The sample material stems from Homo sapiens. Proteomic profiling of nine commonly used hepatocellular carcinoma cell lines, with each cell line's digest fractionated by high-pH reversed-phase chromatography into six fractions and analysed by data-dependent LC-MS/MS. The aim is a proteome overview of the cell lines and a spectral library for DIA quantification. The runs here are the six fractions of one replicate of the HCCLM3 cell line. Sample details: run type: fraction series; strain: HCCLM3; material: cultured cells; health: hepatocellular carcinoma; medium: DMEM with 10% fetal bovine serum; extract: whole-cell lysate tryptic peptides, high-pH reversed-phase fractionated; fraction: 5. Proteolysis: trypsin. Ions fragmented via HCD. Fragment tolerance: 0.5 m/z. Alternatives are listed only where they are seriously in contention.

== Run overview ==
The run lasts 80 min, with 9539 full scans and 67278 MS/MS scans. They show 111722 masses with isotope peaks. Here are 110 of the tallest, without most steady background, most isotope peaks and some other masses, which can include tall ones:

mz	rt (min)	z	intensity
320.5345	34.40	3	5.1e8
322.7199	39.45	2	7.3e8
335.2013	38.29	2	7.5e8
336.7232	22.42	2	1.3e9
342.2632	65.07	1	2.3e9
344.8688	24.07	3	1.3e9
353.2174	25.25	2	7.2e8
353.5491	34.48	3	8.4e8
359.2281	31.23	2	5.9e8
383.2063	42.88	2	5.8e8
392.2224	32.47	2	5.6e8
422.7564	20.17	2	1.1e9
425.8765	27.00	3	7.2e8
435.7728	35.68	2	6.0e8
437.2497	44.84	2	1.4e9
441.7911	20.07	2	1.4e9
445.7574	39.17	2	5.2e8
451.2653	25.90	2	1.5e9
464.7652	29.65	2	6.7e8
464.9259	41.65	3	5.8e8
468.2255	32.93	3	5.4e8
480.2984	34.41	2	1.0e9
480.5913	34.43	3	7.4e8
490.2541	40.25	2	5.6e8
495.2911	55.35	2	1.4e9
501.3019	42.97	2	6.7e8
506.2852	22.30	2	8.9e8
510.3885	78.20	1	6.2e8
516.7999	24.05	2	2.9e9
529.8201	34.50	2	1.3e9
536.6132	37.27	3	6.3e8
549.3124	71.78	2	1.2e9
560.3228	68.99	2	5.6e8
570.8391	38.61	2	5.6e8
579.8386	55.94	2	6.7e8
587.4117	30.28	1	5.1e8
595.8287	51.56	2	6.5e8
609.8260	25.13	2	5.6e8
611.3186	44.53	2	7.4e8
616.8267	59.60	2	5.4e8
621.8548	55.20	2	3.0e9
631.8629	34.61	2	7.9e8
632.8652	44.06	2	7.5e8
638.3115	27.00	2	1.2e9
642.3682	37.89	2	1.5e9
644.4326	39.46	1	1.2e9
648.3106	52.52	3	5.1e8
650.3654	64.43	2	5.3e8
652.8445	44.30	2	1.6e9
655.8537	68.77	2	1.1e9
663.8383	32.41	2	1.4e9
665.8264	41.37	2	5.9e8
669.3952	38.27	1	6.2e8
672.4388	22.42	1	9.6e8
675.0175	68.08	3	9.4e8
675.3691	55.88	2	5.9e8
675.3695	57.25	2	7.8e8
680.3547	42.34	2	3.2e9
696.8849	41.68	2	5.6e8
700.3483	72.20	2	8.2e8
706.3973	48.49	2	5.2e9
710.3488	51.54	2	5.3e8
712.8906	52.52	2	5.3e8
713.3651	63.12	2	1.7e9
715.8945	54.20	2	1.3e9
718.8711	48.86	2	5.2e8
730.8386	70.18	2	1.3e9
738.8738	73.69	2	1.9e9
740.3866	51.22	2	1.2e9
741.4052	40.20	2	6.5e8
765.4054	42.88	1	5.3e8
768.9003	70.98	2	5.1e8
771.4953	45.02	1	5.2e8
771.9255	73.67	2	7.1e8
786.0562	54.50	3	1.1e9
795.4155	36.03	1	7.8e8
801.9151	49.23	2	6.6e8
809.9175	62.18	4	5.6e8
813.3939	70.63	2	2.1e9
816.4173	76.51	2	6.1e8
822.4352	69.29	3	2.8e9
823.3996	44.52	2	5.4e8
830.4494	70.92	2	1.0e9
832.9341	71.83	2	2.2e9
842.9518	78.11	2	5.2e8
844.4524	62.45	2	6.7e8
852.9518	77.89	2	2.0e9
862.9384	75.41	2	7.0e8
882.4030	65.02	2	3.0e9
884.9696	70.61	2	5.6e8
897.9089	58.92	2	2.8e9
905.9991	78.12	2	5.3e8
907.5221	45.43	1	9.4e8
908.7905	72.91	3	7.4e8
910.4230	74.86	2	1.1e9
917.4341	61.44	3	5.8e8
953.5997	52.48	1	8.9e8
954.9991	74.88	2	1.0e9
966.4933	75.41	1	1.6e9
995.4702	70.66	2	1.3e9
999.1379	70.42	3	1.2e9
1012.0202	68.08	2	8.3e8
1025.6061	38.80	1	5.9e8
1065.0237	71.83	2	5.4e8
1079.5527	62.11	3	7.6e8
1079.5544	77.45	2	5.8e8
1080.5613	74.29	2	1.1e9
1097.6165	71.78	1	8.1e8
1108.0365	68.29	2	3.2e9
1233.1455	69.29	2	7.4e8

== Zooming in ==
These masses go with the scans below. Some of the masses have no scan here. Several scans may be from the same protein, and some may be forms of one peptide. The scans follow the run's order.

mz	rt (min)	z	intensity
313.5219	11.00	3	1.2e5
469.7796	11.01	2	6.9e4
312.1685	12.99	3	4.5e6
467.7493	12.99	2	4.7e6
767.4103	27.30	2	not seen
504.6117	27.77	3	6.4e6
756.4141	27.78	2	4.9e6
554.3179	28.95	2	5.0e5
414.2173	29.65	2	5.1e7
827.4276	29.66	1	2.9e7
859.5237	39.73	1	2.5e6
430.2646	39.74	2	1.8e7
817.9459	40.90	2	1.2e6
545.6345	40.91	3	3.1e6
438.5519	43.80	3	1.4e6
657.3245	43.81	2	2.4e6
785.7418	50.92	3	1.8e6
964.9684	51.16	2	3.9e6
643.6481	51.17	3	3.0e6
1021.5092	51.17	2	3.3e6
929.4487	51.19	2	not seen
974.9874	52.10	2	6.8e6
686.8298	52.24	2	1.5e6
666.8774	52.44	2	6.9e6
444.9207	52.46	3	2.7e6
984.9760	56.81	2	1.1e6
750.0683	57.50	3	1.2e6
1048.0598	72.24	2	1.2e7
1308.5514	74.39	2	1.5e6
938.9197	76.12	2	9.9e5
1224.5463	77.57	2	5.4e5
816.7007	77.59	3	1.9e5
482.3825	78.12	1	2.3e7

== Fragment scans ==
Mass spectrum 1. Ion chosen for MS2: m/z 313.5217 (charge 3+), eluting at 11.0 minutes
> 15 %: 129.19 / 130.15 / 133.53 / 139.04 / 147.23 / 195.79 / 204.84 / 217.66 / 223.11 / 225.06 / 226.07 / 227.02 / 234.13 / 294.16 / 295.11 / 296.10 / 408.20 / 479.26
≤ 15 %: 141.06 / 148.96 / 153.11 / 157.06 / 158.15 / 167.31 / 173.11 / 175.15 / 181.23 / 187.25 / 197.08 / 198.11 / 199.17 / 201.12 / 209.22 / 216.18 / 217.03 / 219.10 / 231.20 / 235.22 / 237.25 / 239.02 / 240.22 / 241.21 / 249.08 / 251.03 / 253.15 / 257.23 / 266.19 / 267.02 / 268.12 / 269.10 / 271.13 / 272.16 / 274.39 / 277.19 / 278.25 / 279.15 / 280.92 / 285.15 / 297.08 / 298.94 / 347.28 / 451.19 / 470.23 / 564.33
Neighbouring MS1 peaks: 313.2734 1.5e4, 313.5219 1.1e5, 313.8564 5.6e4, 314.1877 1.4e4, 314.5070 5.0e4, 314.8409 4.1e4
Best hit: RHNALLSK, 99%
From: Transmembrane protein 192 (TMEM192, Q8IY95)
Peak labels: 147.23 (y1) | 204.84 (b3(2+)) | 216.18 (y2-H2O) | 234.13 (y2) | 266.19 (a2 or y5(2+)) | 294.16 (b2) | 347.28 (y3) | 408.20 (b3) | 479.26 (b4)

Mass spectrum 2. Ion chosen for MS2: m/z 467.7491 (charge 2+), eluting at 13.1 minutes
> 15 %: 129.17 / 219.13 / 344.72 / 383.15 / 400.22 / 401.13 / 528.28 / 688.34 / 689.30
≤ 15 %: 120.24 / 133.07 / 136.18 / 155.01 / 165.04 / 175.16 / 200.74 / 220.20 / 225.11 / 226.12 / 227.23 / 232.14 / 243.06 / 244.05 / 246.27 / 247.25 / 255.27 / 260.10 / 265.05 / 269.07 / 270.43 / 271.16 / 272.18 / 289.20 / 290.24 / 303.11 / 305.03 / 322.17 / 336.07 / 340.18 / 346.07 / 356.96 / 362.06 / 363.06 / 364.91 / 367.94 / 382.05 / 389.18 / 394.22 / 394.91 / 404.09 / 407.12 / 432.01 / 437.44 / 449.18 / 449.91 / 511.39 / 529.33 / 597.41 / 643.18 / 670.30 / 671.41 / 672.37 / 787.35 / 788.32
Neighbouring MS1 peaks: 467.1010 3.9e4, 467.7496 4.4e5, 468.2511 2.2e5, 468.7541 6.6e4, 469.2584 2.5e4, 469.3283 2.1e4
Best hit: FVC(cam)KPGAR, 99%
From: Exocyst complex component 4 (EXOC4, Q96A65)
Peak labels: 175.16 (y1) | 219.13 (a2) | 246.27 (y2) | 247.25 (b2) | 303.11 (y3) | 344.72 (y6(2+)) | 383.15 (y4-NH3) | 389.18 (b3-H2O) | 394.22 (y7(2+)) | 400.22 (y4) | 401.13 (y4 13C) | 407.12 (b3) | 528.28 (y5) | 529.33 (y5 13C) | 670.30 (y6-H2O) | 688.34 (y6) | 787.35 (y7) | 788.32 (y7 13C)

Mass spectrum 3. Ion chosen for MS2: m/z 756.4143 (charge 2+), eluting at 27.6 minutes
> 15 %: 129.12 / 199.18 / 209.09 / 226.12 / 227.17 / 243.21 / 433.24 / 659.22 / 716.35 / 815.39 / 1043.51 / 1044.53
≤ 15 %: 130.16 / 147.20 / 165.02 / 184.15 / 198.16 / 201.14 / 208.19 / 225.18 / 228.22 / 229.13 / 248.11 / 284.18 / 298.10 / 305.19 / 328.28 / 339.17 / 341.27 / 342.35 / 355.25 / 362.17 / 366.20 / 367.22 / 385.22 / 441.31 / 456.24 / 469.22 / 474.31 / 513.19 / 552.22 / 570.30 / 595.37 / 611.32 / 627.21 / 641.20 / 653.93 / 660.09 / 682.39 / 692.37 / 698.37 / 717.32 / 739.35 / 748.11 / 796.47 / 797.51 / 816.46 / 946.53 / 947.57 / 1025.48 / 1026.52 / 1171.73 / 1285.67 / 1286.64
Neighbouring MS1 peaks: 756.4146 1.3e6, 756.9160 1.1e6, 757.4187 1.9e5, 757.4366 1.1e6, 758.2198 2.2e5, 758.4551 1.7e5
Best hit: LINKPMVGPEAGGTK, 99%
From: STE20-like serine/threonine-protein kinase (SLK, Q9H2G2)
Peak labels: 129.12 (y1-H2O) | 147.20 (y1) | 199.18 (a2) | 209.09 (b2-H2O) | 227.17 (b2) | 248.11 (y2) | 305.19 (y3) | 341.27 (b3) | 362.17 (y4) | 433.24 (y5) | 441.31 (a4) | 469.22 (b4) | 659.22 (y7) | 660.09 (y7 13C) | 698.37 (y8-H2O) | 716.35 (y8) | 717.32 (y8 13C) | 796.47 (b7) | 797.51 (y9-H2O) | 815.39 (y9) | 816.46 (y9 13C) | 946.53 (y10) | 947.57 (y10 13C) | 1025.48 (y11-H2O) | 1043.51 (y11) | 1044.53 (y11 13C) | 1171.73 (y12) | 1285.67 (y13) | 1286.64 (y13 13C)

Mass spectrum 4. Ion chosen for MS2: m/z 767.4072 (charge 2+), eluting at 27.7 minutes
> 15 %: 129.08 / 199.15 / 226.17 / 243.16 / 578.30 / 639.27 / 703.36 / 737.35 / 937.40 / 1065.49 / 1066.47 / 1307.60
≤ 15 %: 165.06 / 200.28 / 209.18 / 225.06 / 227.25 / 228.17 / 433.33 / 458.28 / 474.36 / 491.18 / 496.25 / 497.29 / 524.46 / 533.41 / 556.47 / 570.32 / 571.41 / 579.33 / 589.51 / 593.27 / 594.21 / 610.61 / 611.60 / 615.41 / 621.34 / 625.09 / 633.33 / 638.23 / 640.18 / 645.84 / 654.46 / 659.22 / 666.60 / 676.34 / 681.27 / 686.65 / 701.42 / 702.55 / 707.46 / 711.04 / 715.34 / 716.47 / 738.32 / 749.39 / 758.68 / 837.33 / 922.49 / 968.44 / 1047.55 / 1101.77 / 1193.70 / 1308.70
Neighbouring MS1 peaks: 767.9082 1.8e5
Compared with scan 3, this peptide measures about 21.99 Da heavier. The peaks in common include scan 3's y5. Moved by the same mass: that scan's y7 to 681.27, y8 to 738.32, y9 to 837.33, y10 to 968.44, y11 to 1065.49.
Best hit: LINKPMVGPEAGGTK and a sodium ion in place of a proton (+21.982 Da), position not fixed by the fragments, 90%
From: STE20-like serine/threonine-protein kinase (SLK, Q9H2G2)
Peak labels: 129.08 (y1-H2O) | 199.15 (a2) | 209.18 (b2-H2O) | 433.33 (y5) | 533.41 (y11(2+)) | 654.46 (y13(2+)) | 681.27 (y7) | 711.04 (y14(2+)) | 738.32 (y8) | 837.33 (y9) | 968.44 (y10) | 1047.55 (y11-H2O) | 1065.49 (y11) | 1066.47 (y11 13C) | 1193.70 (y12) | 1307.60 (y13) | 1308.70 (y13 13C)

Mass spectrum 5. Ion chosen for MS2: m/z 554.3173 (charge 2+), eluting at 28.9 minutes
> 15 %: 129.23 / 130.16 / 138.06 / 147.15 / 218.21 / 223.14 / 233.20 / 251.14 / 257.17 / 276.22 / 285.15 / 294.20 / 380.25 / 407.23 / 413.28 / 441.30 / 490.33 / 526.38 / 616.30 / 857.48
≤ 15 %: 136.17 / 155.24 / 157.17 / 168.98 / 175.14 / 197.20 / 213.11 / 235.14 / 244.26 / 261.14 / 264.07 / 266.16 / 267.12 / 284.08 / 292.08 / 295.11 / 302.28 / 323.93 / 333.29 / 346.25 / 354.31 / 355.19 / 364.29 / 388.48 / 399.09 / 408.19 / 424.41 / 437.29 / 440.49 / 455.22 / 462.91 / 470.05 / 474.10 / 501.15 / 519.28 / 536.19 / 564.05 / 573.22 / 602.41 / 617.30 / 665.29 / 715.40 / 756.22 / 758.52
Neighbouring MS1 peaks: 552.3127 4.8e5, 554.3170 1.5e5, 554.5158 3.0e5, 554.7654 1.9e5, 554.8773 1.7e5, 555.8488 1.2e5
Best hit: HLLKPWDAK, 99%
From: CREB-regulated transcription coactivator 2 (CRTC2, Q53ET0)
Peak labels: 129.23 (y1-H2O) | 147.15 (y1) | 218.21 (y2) | 223.14 (a2) | 233.20 (b2-H2O) | 251.14 (b2) | 333.29 (y3) | 346.25 (b3-H2O) | 364.29 (b3) | 519.28 (y4) | 616.30 (y5) | 617.30 (y5 13C) | 758.52 (b6-NH3) | 857.48 (y7)

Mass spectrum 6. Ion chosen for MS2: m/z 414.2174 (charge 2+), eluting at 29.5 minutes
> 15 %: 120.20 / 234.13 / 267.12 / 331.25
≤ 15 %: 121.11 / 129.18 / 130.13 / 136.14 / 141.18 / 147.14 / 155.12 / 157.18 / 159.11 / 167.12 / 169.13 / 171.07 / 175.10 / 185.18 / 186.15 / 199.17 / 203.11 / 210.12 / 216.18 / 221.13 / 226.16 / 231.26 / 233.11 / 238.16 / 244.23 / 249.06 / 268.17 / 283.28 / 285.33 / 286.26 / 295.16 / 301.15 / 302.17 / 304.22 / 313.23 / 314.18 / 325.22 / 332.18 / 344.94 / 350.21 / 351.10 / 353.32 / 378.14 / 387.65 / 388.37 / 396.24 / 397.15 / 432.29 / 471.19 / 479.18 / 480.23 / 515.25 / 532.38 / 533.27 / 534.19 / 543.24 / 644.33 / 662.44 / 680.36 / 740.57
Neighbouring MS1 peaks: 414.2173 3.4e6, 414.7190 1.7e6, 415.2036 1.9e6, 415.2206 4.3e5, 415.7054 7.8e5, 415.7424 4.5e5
Best hit: FFTTPSK, 99%
From: Ribosomal L1 domain-containing protein 1 (RSL1D1, O76021)
Peak labels: 129.18 (y1-H2O) | 147.14 (y1) | 216.18 (y2-H2O) | 234.13 (y2) | 267.12 (a2) | 295.16 (b2) | 313.23 (y3-H2O) | 331.25 (y3) | 378.14 (b3-H2O) | 396.24 (b3) | 432.29 (y4) | 515.25 (y5-H2O) | 533.27 (y5) | 534.19 (y5 13C) | 662.44 (y6-H2O) | 680.36 (y6)

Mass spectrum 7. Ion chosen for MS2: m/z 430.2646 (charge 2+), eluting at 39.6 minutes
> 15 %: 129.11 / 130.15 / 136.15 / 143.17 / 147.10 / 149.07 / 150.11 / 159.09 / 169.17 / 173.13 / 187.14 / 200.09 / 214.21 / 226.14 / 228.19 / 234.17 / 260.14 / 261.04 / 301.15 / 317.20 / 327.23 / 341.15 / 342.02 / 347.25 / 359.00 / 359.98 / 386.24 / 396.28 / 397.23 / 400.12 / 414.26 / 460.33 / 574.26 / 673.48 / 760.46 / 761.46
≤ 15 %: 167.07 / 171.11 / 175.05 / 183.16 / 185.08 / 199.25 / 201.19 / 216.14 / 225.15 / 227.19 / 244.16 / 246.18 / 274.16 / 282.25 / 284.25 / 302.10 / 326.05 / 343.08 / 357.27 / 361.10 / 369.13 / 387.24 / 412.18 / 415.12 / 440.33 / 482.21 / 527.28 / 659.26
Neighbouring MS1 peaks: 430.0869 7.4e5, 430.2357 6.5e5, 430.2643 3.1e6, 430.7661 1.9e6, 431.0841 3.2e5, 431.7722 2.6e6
Best hit: VSVNLLSK, 99%
From: Ribosomal L1 domain-containing protein 1 (RSL1D1, O76021)
Peak labels: 129.11 (y1-H2O) | 147.10 (y1) | 159.09 (a2) | 169.17 (b2-H2O) | 187.14 (b2) | 216.14 (y2-H2O) | 234.17 (y2) | 347.25 (y3) | 400.12 (b4) | 460.33 (y4) | 574.26 (y5) | 673.48 (y6) | 760.46 (y7) | 761.46 (y7 13C)

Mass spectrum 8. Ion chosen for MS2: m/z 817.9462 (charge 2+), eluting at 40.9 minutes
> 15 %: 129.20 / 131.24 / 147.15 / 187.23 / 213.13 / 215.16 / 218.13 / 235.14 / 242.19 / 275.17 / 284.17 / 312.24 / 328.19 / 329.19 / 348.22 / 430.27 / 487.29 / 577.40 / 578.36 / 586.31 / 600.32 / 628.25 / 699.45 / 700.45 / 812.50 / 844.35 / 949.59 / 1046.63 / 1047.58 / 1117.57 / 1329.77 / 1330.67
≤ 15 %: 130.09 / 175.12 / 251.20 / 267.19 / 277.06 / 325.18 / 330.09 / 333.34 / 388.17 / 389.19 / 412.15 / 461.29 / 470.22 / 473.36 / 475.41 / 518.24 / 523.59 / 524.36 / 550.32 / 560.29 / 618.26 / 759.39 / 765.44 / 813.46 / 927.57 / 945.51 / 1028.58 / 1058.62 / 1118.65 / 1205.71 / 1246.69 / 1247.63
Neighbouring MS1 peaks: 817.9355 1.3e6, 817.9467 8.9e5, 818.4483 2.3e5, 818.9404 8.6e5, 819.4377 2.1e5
Best hit: TIIIHHETIFPDAK, 99%
From: SLIT-ROBO Rho GTPase-activating protein 1 (SRGAP1, Q7Z6B7)
Peak labels: 147.15 (y1) | 187.23 (a2) | 215.16 (b2) | 218.13 (y2) | 328.19 (b3) | 430.27 (y4) | 473.36 (b8(2+)) | 550.32 (a5) | 560.29 (b5-H2O or y5-NH3) | 577.40 (y5) | 578.36 (b5) | 844.35 (b7) | 927.57 (b8-H2O) | 945.51 (b8) | 1058.62 (b9) | 1205.71 (b10)

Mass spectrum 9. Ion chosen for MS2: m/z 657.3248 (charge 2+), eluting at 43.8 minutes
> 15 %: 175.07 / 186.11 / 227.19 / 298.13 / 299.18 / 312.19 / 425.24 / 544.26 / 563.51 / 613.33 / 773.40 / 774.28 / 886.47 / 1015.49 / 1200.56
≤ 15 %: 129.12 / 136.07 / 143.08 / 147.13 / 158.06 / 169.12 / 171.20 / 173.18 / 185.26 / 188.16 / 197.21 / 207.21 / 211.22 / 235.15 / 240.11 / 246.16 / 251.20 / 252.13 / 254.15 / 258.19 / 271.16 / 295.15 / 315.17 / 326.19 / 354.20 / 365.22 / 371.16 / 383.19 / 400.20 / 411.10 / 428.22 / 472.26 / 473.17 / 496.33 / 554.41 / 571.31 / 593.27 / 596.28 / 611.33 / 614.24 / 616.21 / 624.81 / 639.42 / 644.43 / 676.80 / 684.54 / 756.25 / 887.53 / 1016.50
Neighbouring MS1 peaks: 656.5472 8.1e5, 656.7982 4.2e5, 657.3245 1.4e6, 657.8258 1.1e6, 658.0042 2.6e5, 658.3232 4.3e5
Best hit: LGQELC(cam)GMLHR, 99%
From: Protein flightless-1 homolog (FLII, Q13045)
Peak labels: 143.08 (a2) | 158.06 (y1-NH3) | 171.20 (b2) | 175.07 (y1) | 271.16 (a3) | 295.15 (y2-NH3) | 299.18 (b3) | 312.19 (y2) | 400.20 (a4) | 411.10 (b4-NH3) | 425.24 (y3) | 428.22 (b4) | 596.28 (y5-NH3) | 613.33 (y5) | 614.24 (y5 13C) | 756.25 (y6-NH3) | 773.40 (y6) | 774.28 (y6 13C) | 886.47 (y7) | 887.53 (y7 13C) | 1015.49 (y8) | 1016.50 (y8 13C) | 1200.56 (y10)

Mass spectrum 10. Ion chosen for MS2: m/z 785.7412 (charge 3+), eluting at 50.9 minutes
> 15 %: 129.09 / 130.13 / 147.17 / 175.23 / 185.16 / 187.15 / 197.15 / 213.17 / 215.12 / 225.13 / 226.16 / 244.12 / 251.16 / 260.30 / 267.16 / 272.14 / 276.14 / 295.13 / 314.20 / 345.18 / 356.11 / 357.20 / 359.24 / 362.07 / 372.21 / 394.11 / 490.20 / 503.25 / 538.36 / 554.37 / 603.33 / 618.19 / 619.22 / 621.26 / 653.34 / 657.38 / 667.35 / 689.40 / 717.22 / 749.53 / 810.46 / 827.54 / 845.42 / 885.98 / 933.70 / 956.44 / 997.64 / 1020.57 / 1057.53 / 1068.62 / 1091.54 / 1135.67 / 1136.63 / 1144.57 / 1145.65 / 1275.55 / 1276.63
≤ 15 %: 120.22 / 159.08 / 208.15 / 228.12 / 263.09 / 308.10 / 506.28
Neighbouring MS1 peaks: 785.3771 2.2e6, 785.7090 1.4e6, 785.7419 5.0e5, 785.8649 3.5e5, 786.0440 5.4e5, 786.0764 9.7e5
Best hit: TIVLASPGWTTHSISDGKDLEK, 90%
From: Prostaglandin reductase 1 (PTGR1, Q14914)
Peak labels: 129.09 (y1-H2O) | 147.17 (y1) | 159.08 (W immonium) | 187.15 (a2) | 197.15 (b2-H2O) | 215.12 (b2) | 276.14 (y2) | 314.20 (b3) | 345.18 (y6(2+)) | 372.21 (y3-NH3) | 618.19 (b18(3+)) | 667.35 (b13-H2O(2+)) | 689.40 (y6) | 885.98 (y16(2+)) | 1091.54 (y10)

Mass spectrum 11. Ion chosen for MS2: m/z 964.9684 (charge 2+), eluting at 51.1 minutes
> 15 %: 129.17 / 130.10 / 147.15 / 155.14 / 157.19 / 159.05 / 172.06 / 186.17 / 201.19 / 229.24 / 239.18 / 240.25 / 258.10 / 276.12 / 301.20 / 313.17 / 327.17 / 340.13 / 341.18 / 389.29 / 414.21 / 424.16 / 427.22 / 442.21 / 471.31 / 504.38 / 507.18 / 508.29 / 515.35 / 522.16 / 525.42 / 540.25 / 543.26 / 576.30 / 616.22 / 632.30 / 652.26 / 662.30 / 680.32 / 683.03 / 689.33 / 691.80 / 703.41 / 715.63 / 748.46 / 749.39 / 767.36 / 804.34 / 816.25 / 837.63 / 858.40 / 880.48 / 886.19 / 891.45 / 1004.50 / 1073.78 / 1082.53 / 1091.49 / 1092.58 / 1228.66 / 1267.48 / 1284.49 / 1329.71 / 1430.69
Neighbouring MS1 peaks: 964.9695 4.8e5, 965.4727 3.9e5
Against scan 10, this peptide measures about 426.28 Da lighter. The peaks in common include scan 10's y1, y2, y6, y10 and y16(2+).
Best hit: ASPGWTTHSISDGKDLEK, 99%
From: Prostaglandin reductase 1 (PTGR1, Q14914)
Peak labels: 129.17 (y1-H2O) | 147.15 (y1) | 276.12 (y2) | 313.17 (b4) | 389.29 (y3) | 471.31 (a5) | 504.38 (y4) | 632.30 (y5) | 689.33 (y6) | 804.34 (y7) | 837.63 (y15(2+)) | 886.19 (y16(2+)) | 891.45 (y8) | 1004.50 (y9) | 1091.49 (y10) | 1092.58 (y10 13C) | 1228.66 (y11) | 1329.71 (y12) | 1430.69 (y13)

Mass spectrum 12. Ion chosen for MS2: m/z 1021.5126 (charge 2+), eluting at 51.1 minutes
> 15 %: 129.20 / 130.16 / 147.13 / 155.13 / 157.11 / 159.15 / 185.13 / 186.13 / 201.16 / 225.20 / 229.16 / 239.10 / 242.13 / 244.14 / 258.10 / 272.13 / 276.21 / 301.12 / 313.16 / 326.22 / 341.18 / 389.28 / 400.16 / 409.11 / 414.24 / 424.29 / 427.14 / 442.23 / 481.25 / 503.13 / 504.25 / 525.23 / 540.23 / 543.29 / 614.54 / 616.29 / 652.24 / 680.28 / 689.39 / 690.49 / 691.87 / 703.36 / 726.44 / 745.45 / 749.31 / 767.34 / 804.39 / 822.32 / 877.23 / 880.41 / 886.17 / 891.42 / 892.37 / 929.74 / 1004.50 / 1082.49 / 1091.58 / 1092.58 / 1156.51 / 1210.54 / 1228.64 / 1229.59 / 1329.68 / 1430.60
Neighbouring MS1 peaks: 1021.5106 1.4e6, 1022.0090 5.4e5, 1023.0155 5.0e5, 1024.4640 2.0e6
Against scan 11, this peptide measures about 113.09 Da heavier. The two peak together, so the shorter may have broken off the longer in the ion source. Shared peaks include scan 11's y7, y8, y9, y10, y11, y12, y13 and y16(2+).
Best hit: LASPGWTTHSISDGKDLEK, 99%
From: Prostaglandin reductase 1 (PTGR1, Q14914)
Peak labels: 129.20 (y1-H2O) | 147.13 (y1) | 157.11 (a2) | 159.15 (W immonium) | 185.13 (b2) | 244.14 (a3) | 272.13 (b3) | 276.21 (y2) | 389.28 (y3) | 504.25 (y4) | 689.39 (y6) | 690.49 (y6 13C) | 804.39 (y7) | 886.17 (y16(2+)) | 891.42 (y8) | 892.37 (y8 13C) | 929.74 (y17(2+)) | 1004.50 (y9) | 1091.58 (y10) | 1092.58 (y10 13C) | 1210.54 (y11-H2O or a12) | 1228.64 (y11) | 1229.59 (y11 13C) | 1329.68 (y12) | 1430.60 (y13)

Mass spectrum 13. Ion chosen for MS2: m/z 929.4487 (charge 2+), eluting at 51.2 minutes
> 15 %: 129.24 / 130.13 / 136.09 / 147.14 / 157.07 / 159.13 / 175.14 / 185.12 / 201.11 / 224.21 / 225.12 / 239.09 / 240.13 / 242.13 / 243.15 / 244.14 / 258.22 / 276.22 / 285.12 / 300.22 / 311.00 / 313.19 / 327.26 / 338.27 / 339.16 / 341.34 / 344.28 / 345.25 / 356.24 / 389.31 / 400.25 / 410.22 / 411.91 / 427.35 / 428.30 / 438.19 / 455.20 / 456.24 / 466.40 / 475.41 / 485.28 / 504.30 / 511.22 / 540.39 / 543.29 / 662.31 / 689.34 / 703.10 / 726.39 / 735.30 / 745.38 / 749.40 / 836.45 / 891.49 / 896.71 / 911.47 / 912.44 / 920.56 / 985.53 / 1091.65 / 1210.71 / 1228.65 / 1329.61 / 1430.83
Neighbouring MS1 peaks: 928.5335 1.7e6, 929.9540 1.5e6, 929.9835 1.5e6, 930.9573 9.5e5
Against scan 11, this peptide measures about 71.04 Da lighter. Shared peaks include scan 11's y3, y4, y6, y8, y10, y11, y12 and y13. Shifted by that mass: scan 11's b4 to 242.13 (b3 here).
Best hit: SPGWTTHSISDGKDLEK, 99%
From: Prostaglandin reductase 1 (PTGR1, Q14914)
Peak labels: 147.14 (y1) | 157.07 (a2) | 159.13 (W immonium) | 185.12 (b2) | 224.21 (b3-H2O) | 242.13 (b3) | 276.22 (y2) | 389.31 (y3) | 400.25 (a4) | 410.22 (b4-H2O) | 428.30 (b4) | 504.30 (y4) | 511.22 (b5-H2O) | 689.34 (y6) | 735.30 (b14(2+)) | 749.40 (b7-H2O) | 836.45 (b8-H2O) | 891.49 (y8) | 920.56 (precursor-H2O(2+)) | 1091.65 (y10) | 1210.71 (y11-H2O) | 1228.65 (y11) | 1329.61 (y12) | 1430.83 (y13)

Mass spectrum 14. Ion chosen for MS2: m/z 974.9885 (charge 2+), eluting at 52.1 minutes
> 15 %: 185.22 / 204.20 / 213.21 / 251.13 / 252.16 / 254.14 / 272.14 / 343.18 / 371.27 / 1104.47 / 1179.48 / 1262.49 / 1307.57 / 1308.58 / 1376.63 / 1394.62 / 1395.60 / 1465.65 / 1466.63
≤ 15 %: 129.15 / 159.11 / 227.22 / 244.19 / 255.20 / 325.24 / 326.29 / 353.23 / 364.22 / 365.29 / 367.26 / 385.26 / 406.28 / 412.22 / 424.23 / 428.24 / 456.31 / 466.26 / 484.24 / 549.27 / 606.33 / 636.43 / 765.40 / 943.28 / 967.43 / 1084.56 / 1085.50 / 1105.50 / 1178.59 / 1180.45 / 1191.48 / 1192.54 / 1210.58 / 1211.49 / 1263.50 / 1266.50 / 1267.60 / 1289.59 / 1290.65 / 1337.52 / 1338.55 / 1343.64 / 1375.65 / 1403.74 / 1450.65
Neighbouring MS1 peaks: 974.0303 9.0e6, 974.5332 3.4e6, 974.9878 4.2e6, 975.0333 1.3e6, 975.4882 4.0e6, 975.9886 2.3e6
Best hit: not identified

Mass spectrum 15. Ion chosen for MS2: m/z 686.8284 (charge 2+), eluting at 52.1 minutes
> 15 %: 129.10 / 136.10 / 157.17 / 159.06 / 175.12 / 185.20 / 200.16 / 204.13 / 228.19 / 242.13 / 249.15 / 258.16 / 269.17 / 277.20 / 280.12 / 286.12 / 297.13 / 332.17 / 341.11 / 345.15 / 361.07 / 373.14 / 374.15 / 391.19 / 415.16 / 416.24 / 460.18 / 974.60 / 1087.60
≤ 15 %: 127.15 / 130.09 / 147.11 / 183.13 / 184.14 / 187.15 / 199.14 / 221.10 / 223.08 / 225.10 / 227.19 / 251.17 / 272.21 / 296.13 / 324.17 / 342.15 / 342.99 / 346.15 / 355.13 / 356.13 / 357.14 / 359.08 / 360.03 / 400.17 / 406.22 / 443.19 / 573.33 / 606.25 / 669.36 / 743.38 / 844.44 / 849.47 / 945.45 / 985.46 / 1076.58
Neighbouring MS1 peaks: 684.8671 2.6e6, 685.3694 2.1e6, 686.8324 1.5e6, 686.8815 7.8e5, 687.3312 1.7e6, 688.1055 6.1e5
Against scan 13, the neutral mass is about 485.24 Da lighter. The peaks in common include that scan's b2, b3 and y1. Shifted by that mass: that scan's y6 to 204.13 (y2 here), y8 to 406.22 (y4 here), y10 to 606.25 (y6 here), y11 to 743.38 (y7 here), y12 to 844.44 (y8 here).
Best hit: SPGWTTHSISDGK, 90%
From: Prostaglandin reductase 1 (PTGR1, Q14914)
Peak labels: 129.10 (y1-H2O) | 147.11 (y1) | 157.17 (a2) | 159.06 (W immonium) | 185.20 (b2) | 187.15 (y2-NH3) | 204.13 (y2) | 242.13 (b3) | 400.17 (a4) | 406.22 (y4) | 606.25 (y6) | 743.38 (y7) | 844.44 (y8) | 945.45 (y9)

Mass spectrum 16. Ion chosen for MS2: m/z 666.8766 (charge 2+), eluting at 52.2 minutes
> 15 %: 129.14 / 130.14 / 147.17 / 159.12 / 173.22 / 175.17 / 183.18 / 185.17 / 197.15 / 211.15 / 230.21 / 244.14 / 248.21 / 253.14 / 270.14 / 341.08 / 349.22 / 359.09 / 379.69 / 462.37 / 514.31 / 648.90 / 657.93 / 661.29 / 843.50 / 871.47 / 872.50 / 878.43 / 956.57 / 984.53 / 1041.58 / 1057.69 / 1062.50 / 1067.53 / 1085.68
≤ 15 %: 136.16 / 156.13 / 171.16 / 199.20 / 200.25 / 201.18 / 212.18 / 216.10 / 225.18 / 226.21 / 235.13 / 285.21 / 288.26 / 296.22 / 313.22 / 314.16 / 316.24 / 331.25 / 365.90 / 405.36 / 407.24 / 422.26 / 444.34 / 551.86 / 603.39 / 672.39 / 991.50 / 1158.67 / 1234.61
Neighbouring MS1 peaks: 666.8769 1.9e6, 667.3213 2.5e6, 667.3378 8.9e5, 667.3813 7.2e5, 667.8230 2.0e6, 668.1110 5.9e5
Best hit: LRDEFPLLTTK, 99%
From: Thymidylate synthase (TYMS, P04818)
Peak labels: 129.14 (y1-H2O) | 147.17 (y1) | 248.21 (y2) | 253.14 (b2-NH3) | 270.14 (b2) | 288.26 (y5(2+)) | 331.25 (y3-H2O or b5(2+)) | 349.22 (y3) | 379.69 (b6(2+)) | 462.37 (y4) | 514.31 (b4) | 657.93 (precursor-H2O(2+)) | 661.29 (b5) | 672.39 (y6) | 871.47 (b7) | 872.50 (b7 13C) | 984.53 (b8) | 1067.53 (b9-H2O) | 1085.68 (b9) | 1158.67 (a10)

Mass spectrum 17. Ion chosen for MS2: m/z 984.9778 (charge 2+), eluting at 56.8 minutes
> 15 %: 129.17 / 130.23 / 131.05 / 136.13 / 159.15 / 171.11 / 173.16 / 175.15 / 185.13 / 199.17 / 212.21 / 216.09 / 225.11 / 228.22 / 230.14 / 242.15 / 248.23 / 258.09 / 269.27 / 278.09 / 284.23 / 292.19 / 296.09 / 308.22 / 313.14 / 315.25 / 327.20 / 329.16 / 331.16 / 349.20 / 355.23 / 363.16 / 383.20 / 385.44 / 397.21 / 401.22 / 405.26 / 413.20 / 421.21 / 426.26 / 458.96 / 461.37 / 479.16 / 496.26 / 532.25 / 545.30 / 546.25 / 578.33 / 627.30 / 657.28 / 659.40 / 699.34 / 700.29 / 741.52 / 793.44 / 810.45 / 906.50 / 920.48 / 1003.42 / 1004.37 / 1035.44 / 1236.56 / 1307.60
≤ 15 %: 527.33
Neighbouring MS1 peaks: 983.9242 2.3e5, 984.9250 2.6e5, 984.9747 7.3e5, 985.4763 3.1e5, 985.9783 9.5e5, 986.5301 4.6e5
Best hit: IQYAWANSEISQVC(cam)ATK, 99%
From: Fidgetin-like protein 1 (FIGNL1, Q6PIW4)
Peak labels: 129.17 (y1-H2O) | 136.13 (Y immonium) | 159.15 (W immonium) | 225.11 (b2-NH3) | 230.14 (y2-H2O) | 242.15 (b2) | 248.23 (y2) | 405.26 (b3) | 479.16 (y4) | 578.33 (y5) | 793.44 (y7) | 906.50 (y8) | 1035.44 (y9) | 1236.56 (y11) | 1307.60 (y12)

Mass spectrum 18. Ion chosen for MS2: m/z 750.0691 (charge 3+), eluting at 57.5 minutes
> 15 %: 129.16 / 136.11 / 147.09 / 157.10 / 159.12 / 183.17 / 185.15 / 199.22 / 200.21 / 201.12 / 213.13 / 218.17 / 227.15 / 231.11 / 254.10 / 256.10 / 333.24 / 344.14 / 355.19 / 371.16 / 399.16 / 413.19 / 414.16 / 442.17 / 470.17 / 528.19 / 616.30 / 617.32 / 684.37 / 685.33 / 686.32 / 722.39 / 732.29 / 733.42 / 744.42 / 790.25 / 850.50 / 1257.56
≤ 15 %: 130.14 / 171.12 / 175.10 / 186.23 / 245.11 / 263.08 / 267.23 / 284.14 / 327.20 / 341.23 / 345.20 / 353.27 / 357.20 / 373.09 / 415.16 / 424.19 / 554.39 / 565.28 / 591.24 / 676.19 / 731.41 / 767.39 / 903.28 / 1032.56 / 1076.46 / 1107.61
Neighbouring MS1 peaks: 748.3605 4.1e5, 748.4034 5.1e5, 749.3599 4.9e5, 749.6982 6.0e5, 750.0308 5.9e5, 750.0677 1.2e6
Relative to scan 5, the neutral mass is about 1140.57 Da heavier. Shared peaks include scan 5's y1, y2, y3 and y5.
Best hit: AIEENLLDDKHLLKPWDAK, 99%
From: CREB-regulated transcription coactivator 2 (CRTC2, Q53ET0)
Peak labels: 129.16 (y1-H2O) | 147.09 (y1) | 157.10 (a2) | 159.12 (W immonium) | 185.15 (b2) | 201.12 (y2-NH3) | 218.17 (y2) | 333.24 (y3) | 554.39 (y9(2+)) | 616.30 (y5) | 617.32 (y5 13C) | 676.19 (y11(2+)) | 744.42 (y6) | 790.25 (y13(2+)) | 1032.56 (y17(2+)) | 1107.61 (y9)

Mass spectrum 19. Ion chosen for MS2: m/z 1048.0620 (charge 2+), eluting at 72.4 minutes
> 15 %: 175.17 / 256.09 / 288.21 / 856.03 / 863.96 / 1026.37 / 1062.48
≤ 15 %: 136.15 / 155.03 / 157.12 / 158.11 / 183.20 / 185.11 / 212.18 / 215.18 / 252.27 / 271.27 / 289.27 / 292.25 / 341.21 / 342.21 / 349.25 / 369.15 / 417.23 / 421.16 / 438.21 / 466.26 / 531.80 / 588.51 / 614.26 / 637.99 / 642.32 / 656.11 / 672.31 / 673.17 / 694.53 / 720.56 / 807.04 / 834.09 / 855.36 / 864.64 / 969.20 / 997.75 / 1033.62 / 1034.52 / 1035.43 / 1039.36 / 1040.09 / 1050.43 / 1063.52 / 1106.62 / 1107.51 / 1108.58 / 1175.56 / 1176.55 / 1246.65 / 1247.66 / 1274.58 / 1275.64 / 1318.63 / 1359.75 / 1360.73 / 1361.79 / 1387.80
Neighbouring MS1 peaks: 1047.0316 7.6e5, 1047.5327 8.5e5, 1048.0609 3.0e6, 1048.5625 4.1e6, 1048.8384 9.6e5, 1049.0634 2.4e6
Best hit: TGPLPPGPPPEIVIYQELR, carrying a sodium ion in place of a proton (+21.982 Da) at an undetermined site, 90%
From: Prostaglandin reductase 1 (PTGR1, Q14914)
Peak labels: 136.15 (Y immonium) | 157.12 (y1-H2O) | 158.11 (y1-NH3) | 175.17 (y1) | 256.09 (b3) | 288.21 (y2) | 341.21 (a4) | 369.15 (b4) | 417.23 (y3) | 438.21 (a5) | 466.26 (b5) | 863.96 (y15(2+)) | 969.20 (y17(2+)) | 997.75 (y18(2+)) | 1033.62 (y8) | 1034.52 (a11) | 1039.36 (precursor-H2O(2+)) | 1062.48 (b11) | 1063.52 (b11 13C) | 1175.56 (b12) | 1176.55 (b12 13C) | 1246.65 (a13) | 1274.58 (b13) | 1275.64 (b13 13C) | 1359.75 (a14) | 1387.80 (b14)

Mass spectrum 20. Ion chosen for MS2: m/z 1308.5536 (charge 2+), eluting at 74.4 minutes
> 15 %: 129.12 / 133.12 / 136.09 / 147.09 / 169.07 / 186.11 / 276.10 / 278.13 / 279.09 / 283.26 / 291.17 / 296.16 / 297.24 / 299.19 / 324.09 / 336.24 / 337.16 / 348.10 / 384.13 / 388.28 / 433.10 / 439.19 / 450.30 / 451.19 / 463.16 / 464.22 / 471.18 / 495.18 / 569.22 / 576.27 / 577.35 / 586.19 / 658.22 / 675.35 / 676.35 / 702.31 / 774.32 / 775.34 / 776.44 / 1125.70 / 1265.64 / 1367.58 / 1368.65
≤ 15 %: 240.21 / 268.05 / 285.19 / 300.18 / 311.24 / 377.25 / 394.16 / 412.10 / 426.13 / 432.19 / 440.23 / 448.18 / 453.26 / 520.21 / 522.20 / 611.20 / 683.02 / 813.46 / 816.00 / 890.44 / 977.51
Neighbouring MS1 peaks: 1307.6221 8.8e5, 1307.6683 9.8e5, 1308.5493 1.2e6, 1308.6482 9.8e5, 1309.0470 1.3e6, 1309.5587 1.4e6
Best hit: DGYDC(cam)YFDNVGGEFSNTVIGQMK, 99%
From: Prostaglandin reductase 1 (PTGR1, Q14914)
Peak labels: 129.12 (y1-H2O) | 136.09 (Y immonium) | 147.09 (y1) | 278.13 (y2) | 336.24 (b3) | 388.28 (y3-H2O) | 433.10 (b4-H2O) | 451.19 (b4) | 463.16 (y4) | 464.22 (y4 13C) | 576.27 (y5) | 577.35 (y5 13C) | 611.20 (b5) | 675.35 (y6) | 676.35 (y6 13C) | 774.32 (b6) | 776.44 (y7) | 890.44 (y8) | 977.51 (y9) | 1367.58 (y13) | 1368.65 (y13 13C)

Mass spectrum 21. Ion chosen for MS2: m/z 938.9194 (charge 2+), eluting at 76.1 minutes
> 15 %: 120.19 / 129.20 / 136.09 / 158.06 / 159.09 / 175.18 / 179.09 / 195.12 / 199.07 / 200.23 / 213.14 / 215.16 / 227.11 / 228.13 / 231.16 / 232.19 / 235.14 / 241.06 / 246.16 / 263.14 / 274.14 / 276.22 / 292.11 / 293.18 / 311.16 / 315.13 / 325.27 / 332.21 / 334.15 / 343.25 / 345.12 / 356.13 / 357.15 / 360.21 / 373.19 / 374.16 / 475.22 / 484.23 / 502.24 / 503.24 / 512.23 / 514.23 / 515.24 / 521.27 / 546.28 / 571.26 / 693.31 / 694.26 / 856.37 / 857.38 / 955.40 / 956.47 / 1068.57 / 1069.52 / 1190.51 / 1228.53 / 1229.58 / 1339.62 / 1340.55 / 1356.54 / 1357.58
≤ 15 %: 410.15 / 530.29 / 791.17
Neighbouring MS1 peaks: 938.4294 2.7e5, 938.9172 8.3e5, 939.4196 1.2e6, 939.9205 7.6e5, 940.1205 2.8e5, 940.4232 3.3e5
Best hit: EEDFQC(cam)IVYFWQGR, 99%
From: Protein flightless-1 homolog (FLII, Q13045)
Peak labels: 120.19 (F immonium) | 136.09 (Y immonium) | 158.06 (y1-NH3) | 159.09 (W immonium) | 175.18 (y1) | 215.16 (y2-NH3) | 231.16 (a2) | 232.19 (y2) | 241.06 (b2-H2O) | 343.25 (y3-NH3) | 356.13 (b3-H2O) | 357.15 (b3-H2O 13C) | 360.21 (y3) | 374.16 (b3) | 503.24 (b4-H2O) | 521.27 (b4) | 546.28 (y4) | 693.31 (y5) | 694.26 (y5 13C) | 791.17 (b6-H2O) | 856.37 (y6) | 857.38 (y6 13C) | 955.40 (y7) | 956.47 (y7 13C) | 1068.57 (y8) | 1069.52 (y8 13C) | 1228.53 (y9) | 1229.58 (y9 13C) | 1339.62 (y10-NH3) | 1340.55 (y10-NH3 13C) | 1356.54 (y10) | 1357.58 (y10 13C)

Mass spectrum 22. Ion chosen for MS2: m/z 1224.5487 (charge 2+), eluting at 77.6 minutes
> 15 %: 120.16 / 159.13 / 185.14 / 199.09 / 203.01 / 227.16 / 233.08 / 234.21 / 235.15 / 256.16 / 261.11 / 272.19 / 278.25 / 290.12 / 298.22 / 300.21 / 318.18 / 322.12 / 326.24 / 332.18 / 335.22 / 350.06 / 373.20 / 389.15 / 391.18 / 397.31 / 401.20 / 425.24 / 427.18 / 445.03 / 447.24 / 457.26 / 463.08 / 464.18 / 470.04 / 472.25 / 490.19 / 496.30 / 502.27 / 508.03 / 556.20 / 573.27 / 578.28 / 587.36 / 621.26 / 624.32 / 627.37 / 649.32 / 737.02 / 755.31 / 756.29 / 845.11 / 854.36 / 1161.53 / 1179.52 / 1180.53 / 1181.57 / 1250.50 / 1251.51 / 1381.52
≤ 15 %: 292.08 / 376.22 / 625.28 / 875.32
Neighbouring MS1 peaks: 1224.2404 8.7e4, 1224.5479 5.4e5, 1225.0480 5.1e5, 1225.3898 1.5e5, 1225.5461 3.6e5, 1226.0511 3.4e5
Best hit: DSFIGTPYWMAPEVVMC(cam)ETSK, 99%
From: STE20-like serine/threonine-protein kinase (SLK, Q9H2G2)
Peak labels: 120.16 (F immonium) | 159.13 (W immonium) | 185.14 (b2-H2O) | 203.01 (b2) | 318.18 (y3-NH3) | 322.12 (a3) | 332.18 (b3-H2O) | 335.22 (y3) | 350.06 (b3) | 447.24 (y4-NH3) | 463.08 (b4) | 502.27 (b5-H2O) | 621.26 (b6) | 624.32 (y5) | 625.28 (y5 13C) | 755.31 (y6) | 756.29 (y6 13C) | 854.36 (y7) | 1161.53 (y10-H2O) | 1179.52 (y10) | 1180.53 (y10 13C) | 1250.50 (y11) | 1381.52 (y12)

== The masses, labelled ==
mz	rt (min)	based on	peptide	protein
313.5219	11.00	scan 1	RHNALLSK	TMEM192
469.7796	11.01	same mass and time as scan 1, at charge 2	RHNALLSK	TMEM192
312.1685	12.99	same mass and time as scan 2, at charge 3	FVC(cam)KPGAR	EXOC4
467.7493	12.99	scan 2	FVC(cam)KPGAR	EXOC4
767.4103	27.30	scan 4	LINKPMVGPEAGGTK with a sodium ion in place of a proton (+21.982 Da); the site is not settled	SLK
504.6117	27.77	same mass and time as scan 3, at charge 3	LINKPMVGPEAGGTK	SLK
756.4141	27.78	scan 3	LINKPMVGPEAGGTK	SLK
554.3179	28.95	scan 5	HLLKPWDAK	CRTC2
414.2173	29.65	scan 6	FFTTPSK	RSL1D1
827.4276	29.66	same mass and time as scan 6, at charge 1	FFTTPSK	RSL1D1
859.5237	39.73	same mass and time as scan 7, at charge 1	VSVNLLSK	RSL1D1
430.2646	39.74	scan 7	VSVNLLSK	RSL1D1
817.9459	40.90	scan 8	TIIIHHETIFPDAK	SRGAP1
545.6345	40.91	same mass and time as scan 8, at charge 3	TIIIHHETIFPDAK	SRGAP1
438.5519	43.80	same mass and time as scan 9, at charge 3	LGQELC(cam)GMLHR	FLII
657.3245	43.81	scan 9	LGQELC(cam)GMLHR	FLII
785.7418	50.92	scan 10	TIVLASPGWTTHSISDGKDLEK	PTGR1
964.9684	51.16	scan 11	ASPGWTTHSISDGKDLEK	PTGR1
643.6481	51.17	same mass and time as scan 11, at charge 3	ASPGWTTHSISDGKDLEK	PTGR1
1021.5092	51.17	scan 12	LASPGWTTHSISDGKDLEK	PTGR1
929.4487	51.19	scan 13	SPGWTTHSISDGKDLEK	PTGR1
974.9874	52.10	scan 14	not assigned	-
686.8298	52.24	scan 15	SPGWTTHSISDGK	PTGR1
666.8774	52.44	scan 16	LRDEFPLLTTK	TYMS
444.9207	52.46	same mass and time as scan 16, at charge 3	LRDEFPLLTTK	TYMS
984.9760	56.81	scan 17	IQYAWANSEISQVC(cam)ATK	FIGNL1
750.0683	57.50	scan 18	AIEENLLDDKHLLKPWDAK	CRTC2
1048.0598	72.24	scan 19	TGPLPPGPPPEIVIYQELR with a sodium ion in place of a proton (+21.982 Da) (unlocalised)	PTGR1
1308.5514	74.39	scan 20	DGYDC(cam)YFDNVGGEFSNTVIGQMK	PTGR1
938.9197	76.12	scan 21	EEDFQC(cam)IVYFWQGR	FLII
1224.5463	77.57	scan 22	DSFIGTPYWMAPEVVMC(cam)ETSK	SLK
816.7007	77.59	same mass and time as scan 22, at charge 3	DSFIGTPYWMAPEVVMC(cam)ETSK	SLK
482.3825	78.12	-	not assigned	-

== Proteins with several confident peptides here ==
- Scans 3, 4 and 22: 2 peptides of STE20-like serine/threonine-protein kinase (SLK, Q9H2G2). These scans cover residues 188-208 and 584-598 of its 1235 residues.
- Scans 5 and 18: 2 peptides of CREB-regulated transcription coactivator 2 (CRTC2, Q53ET0). These scans cover residues 215-233 of its 693 residues.
- Scans 6 and 7: 2 peptides of Ribosomal L1 domain-containing protein 1 (RSL1D1, O76021). These scans cover residues 181-188 and 462-468 of its 490 residues.
- Scans 9 and 21: 2 peptides of Protein flightless-1 homolog (FLII, Q13045). These scans cover residues 803-813 and 977-990 of its 1269 residues.
- Scans 10, 11, 12, 13, 15, 19 and 20: 7 peptides of Prostaglandin reductase 1 (PTGR1, Q14914). These scans cover residues 83-104, 209-231 and 248-266 of its 329 residues.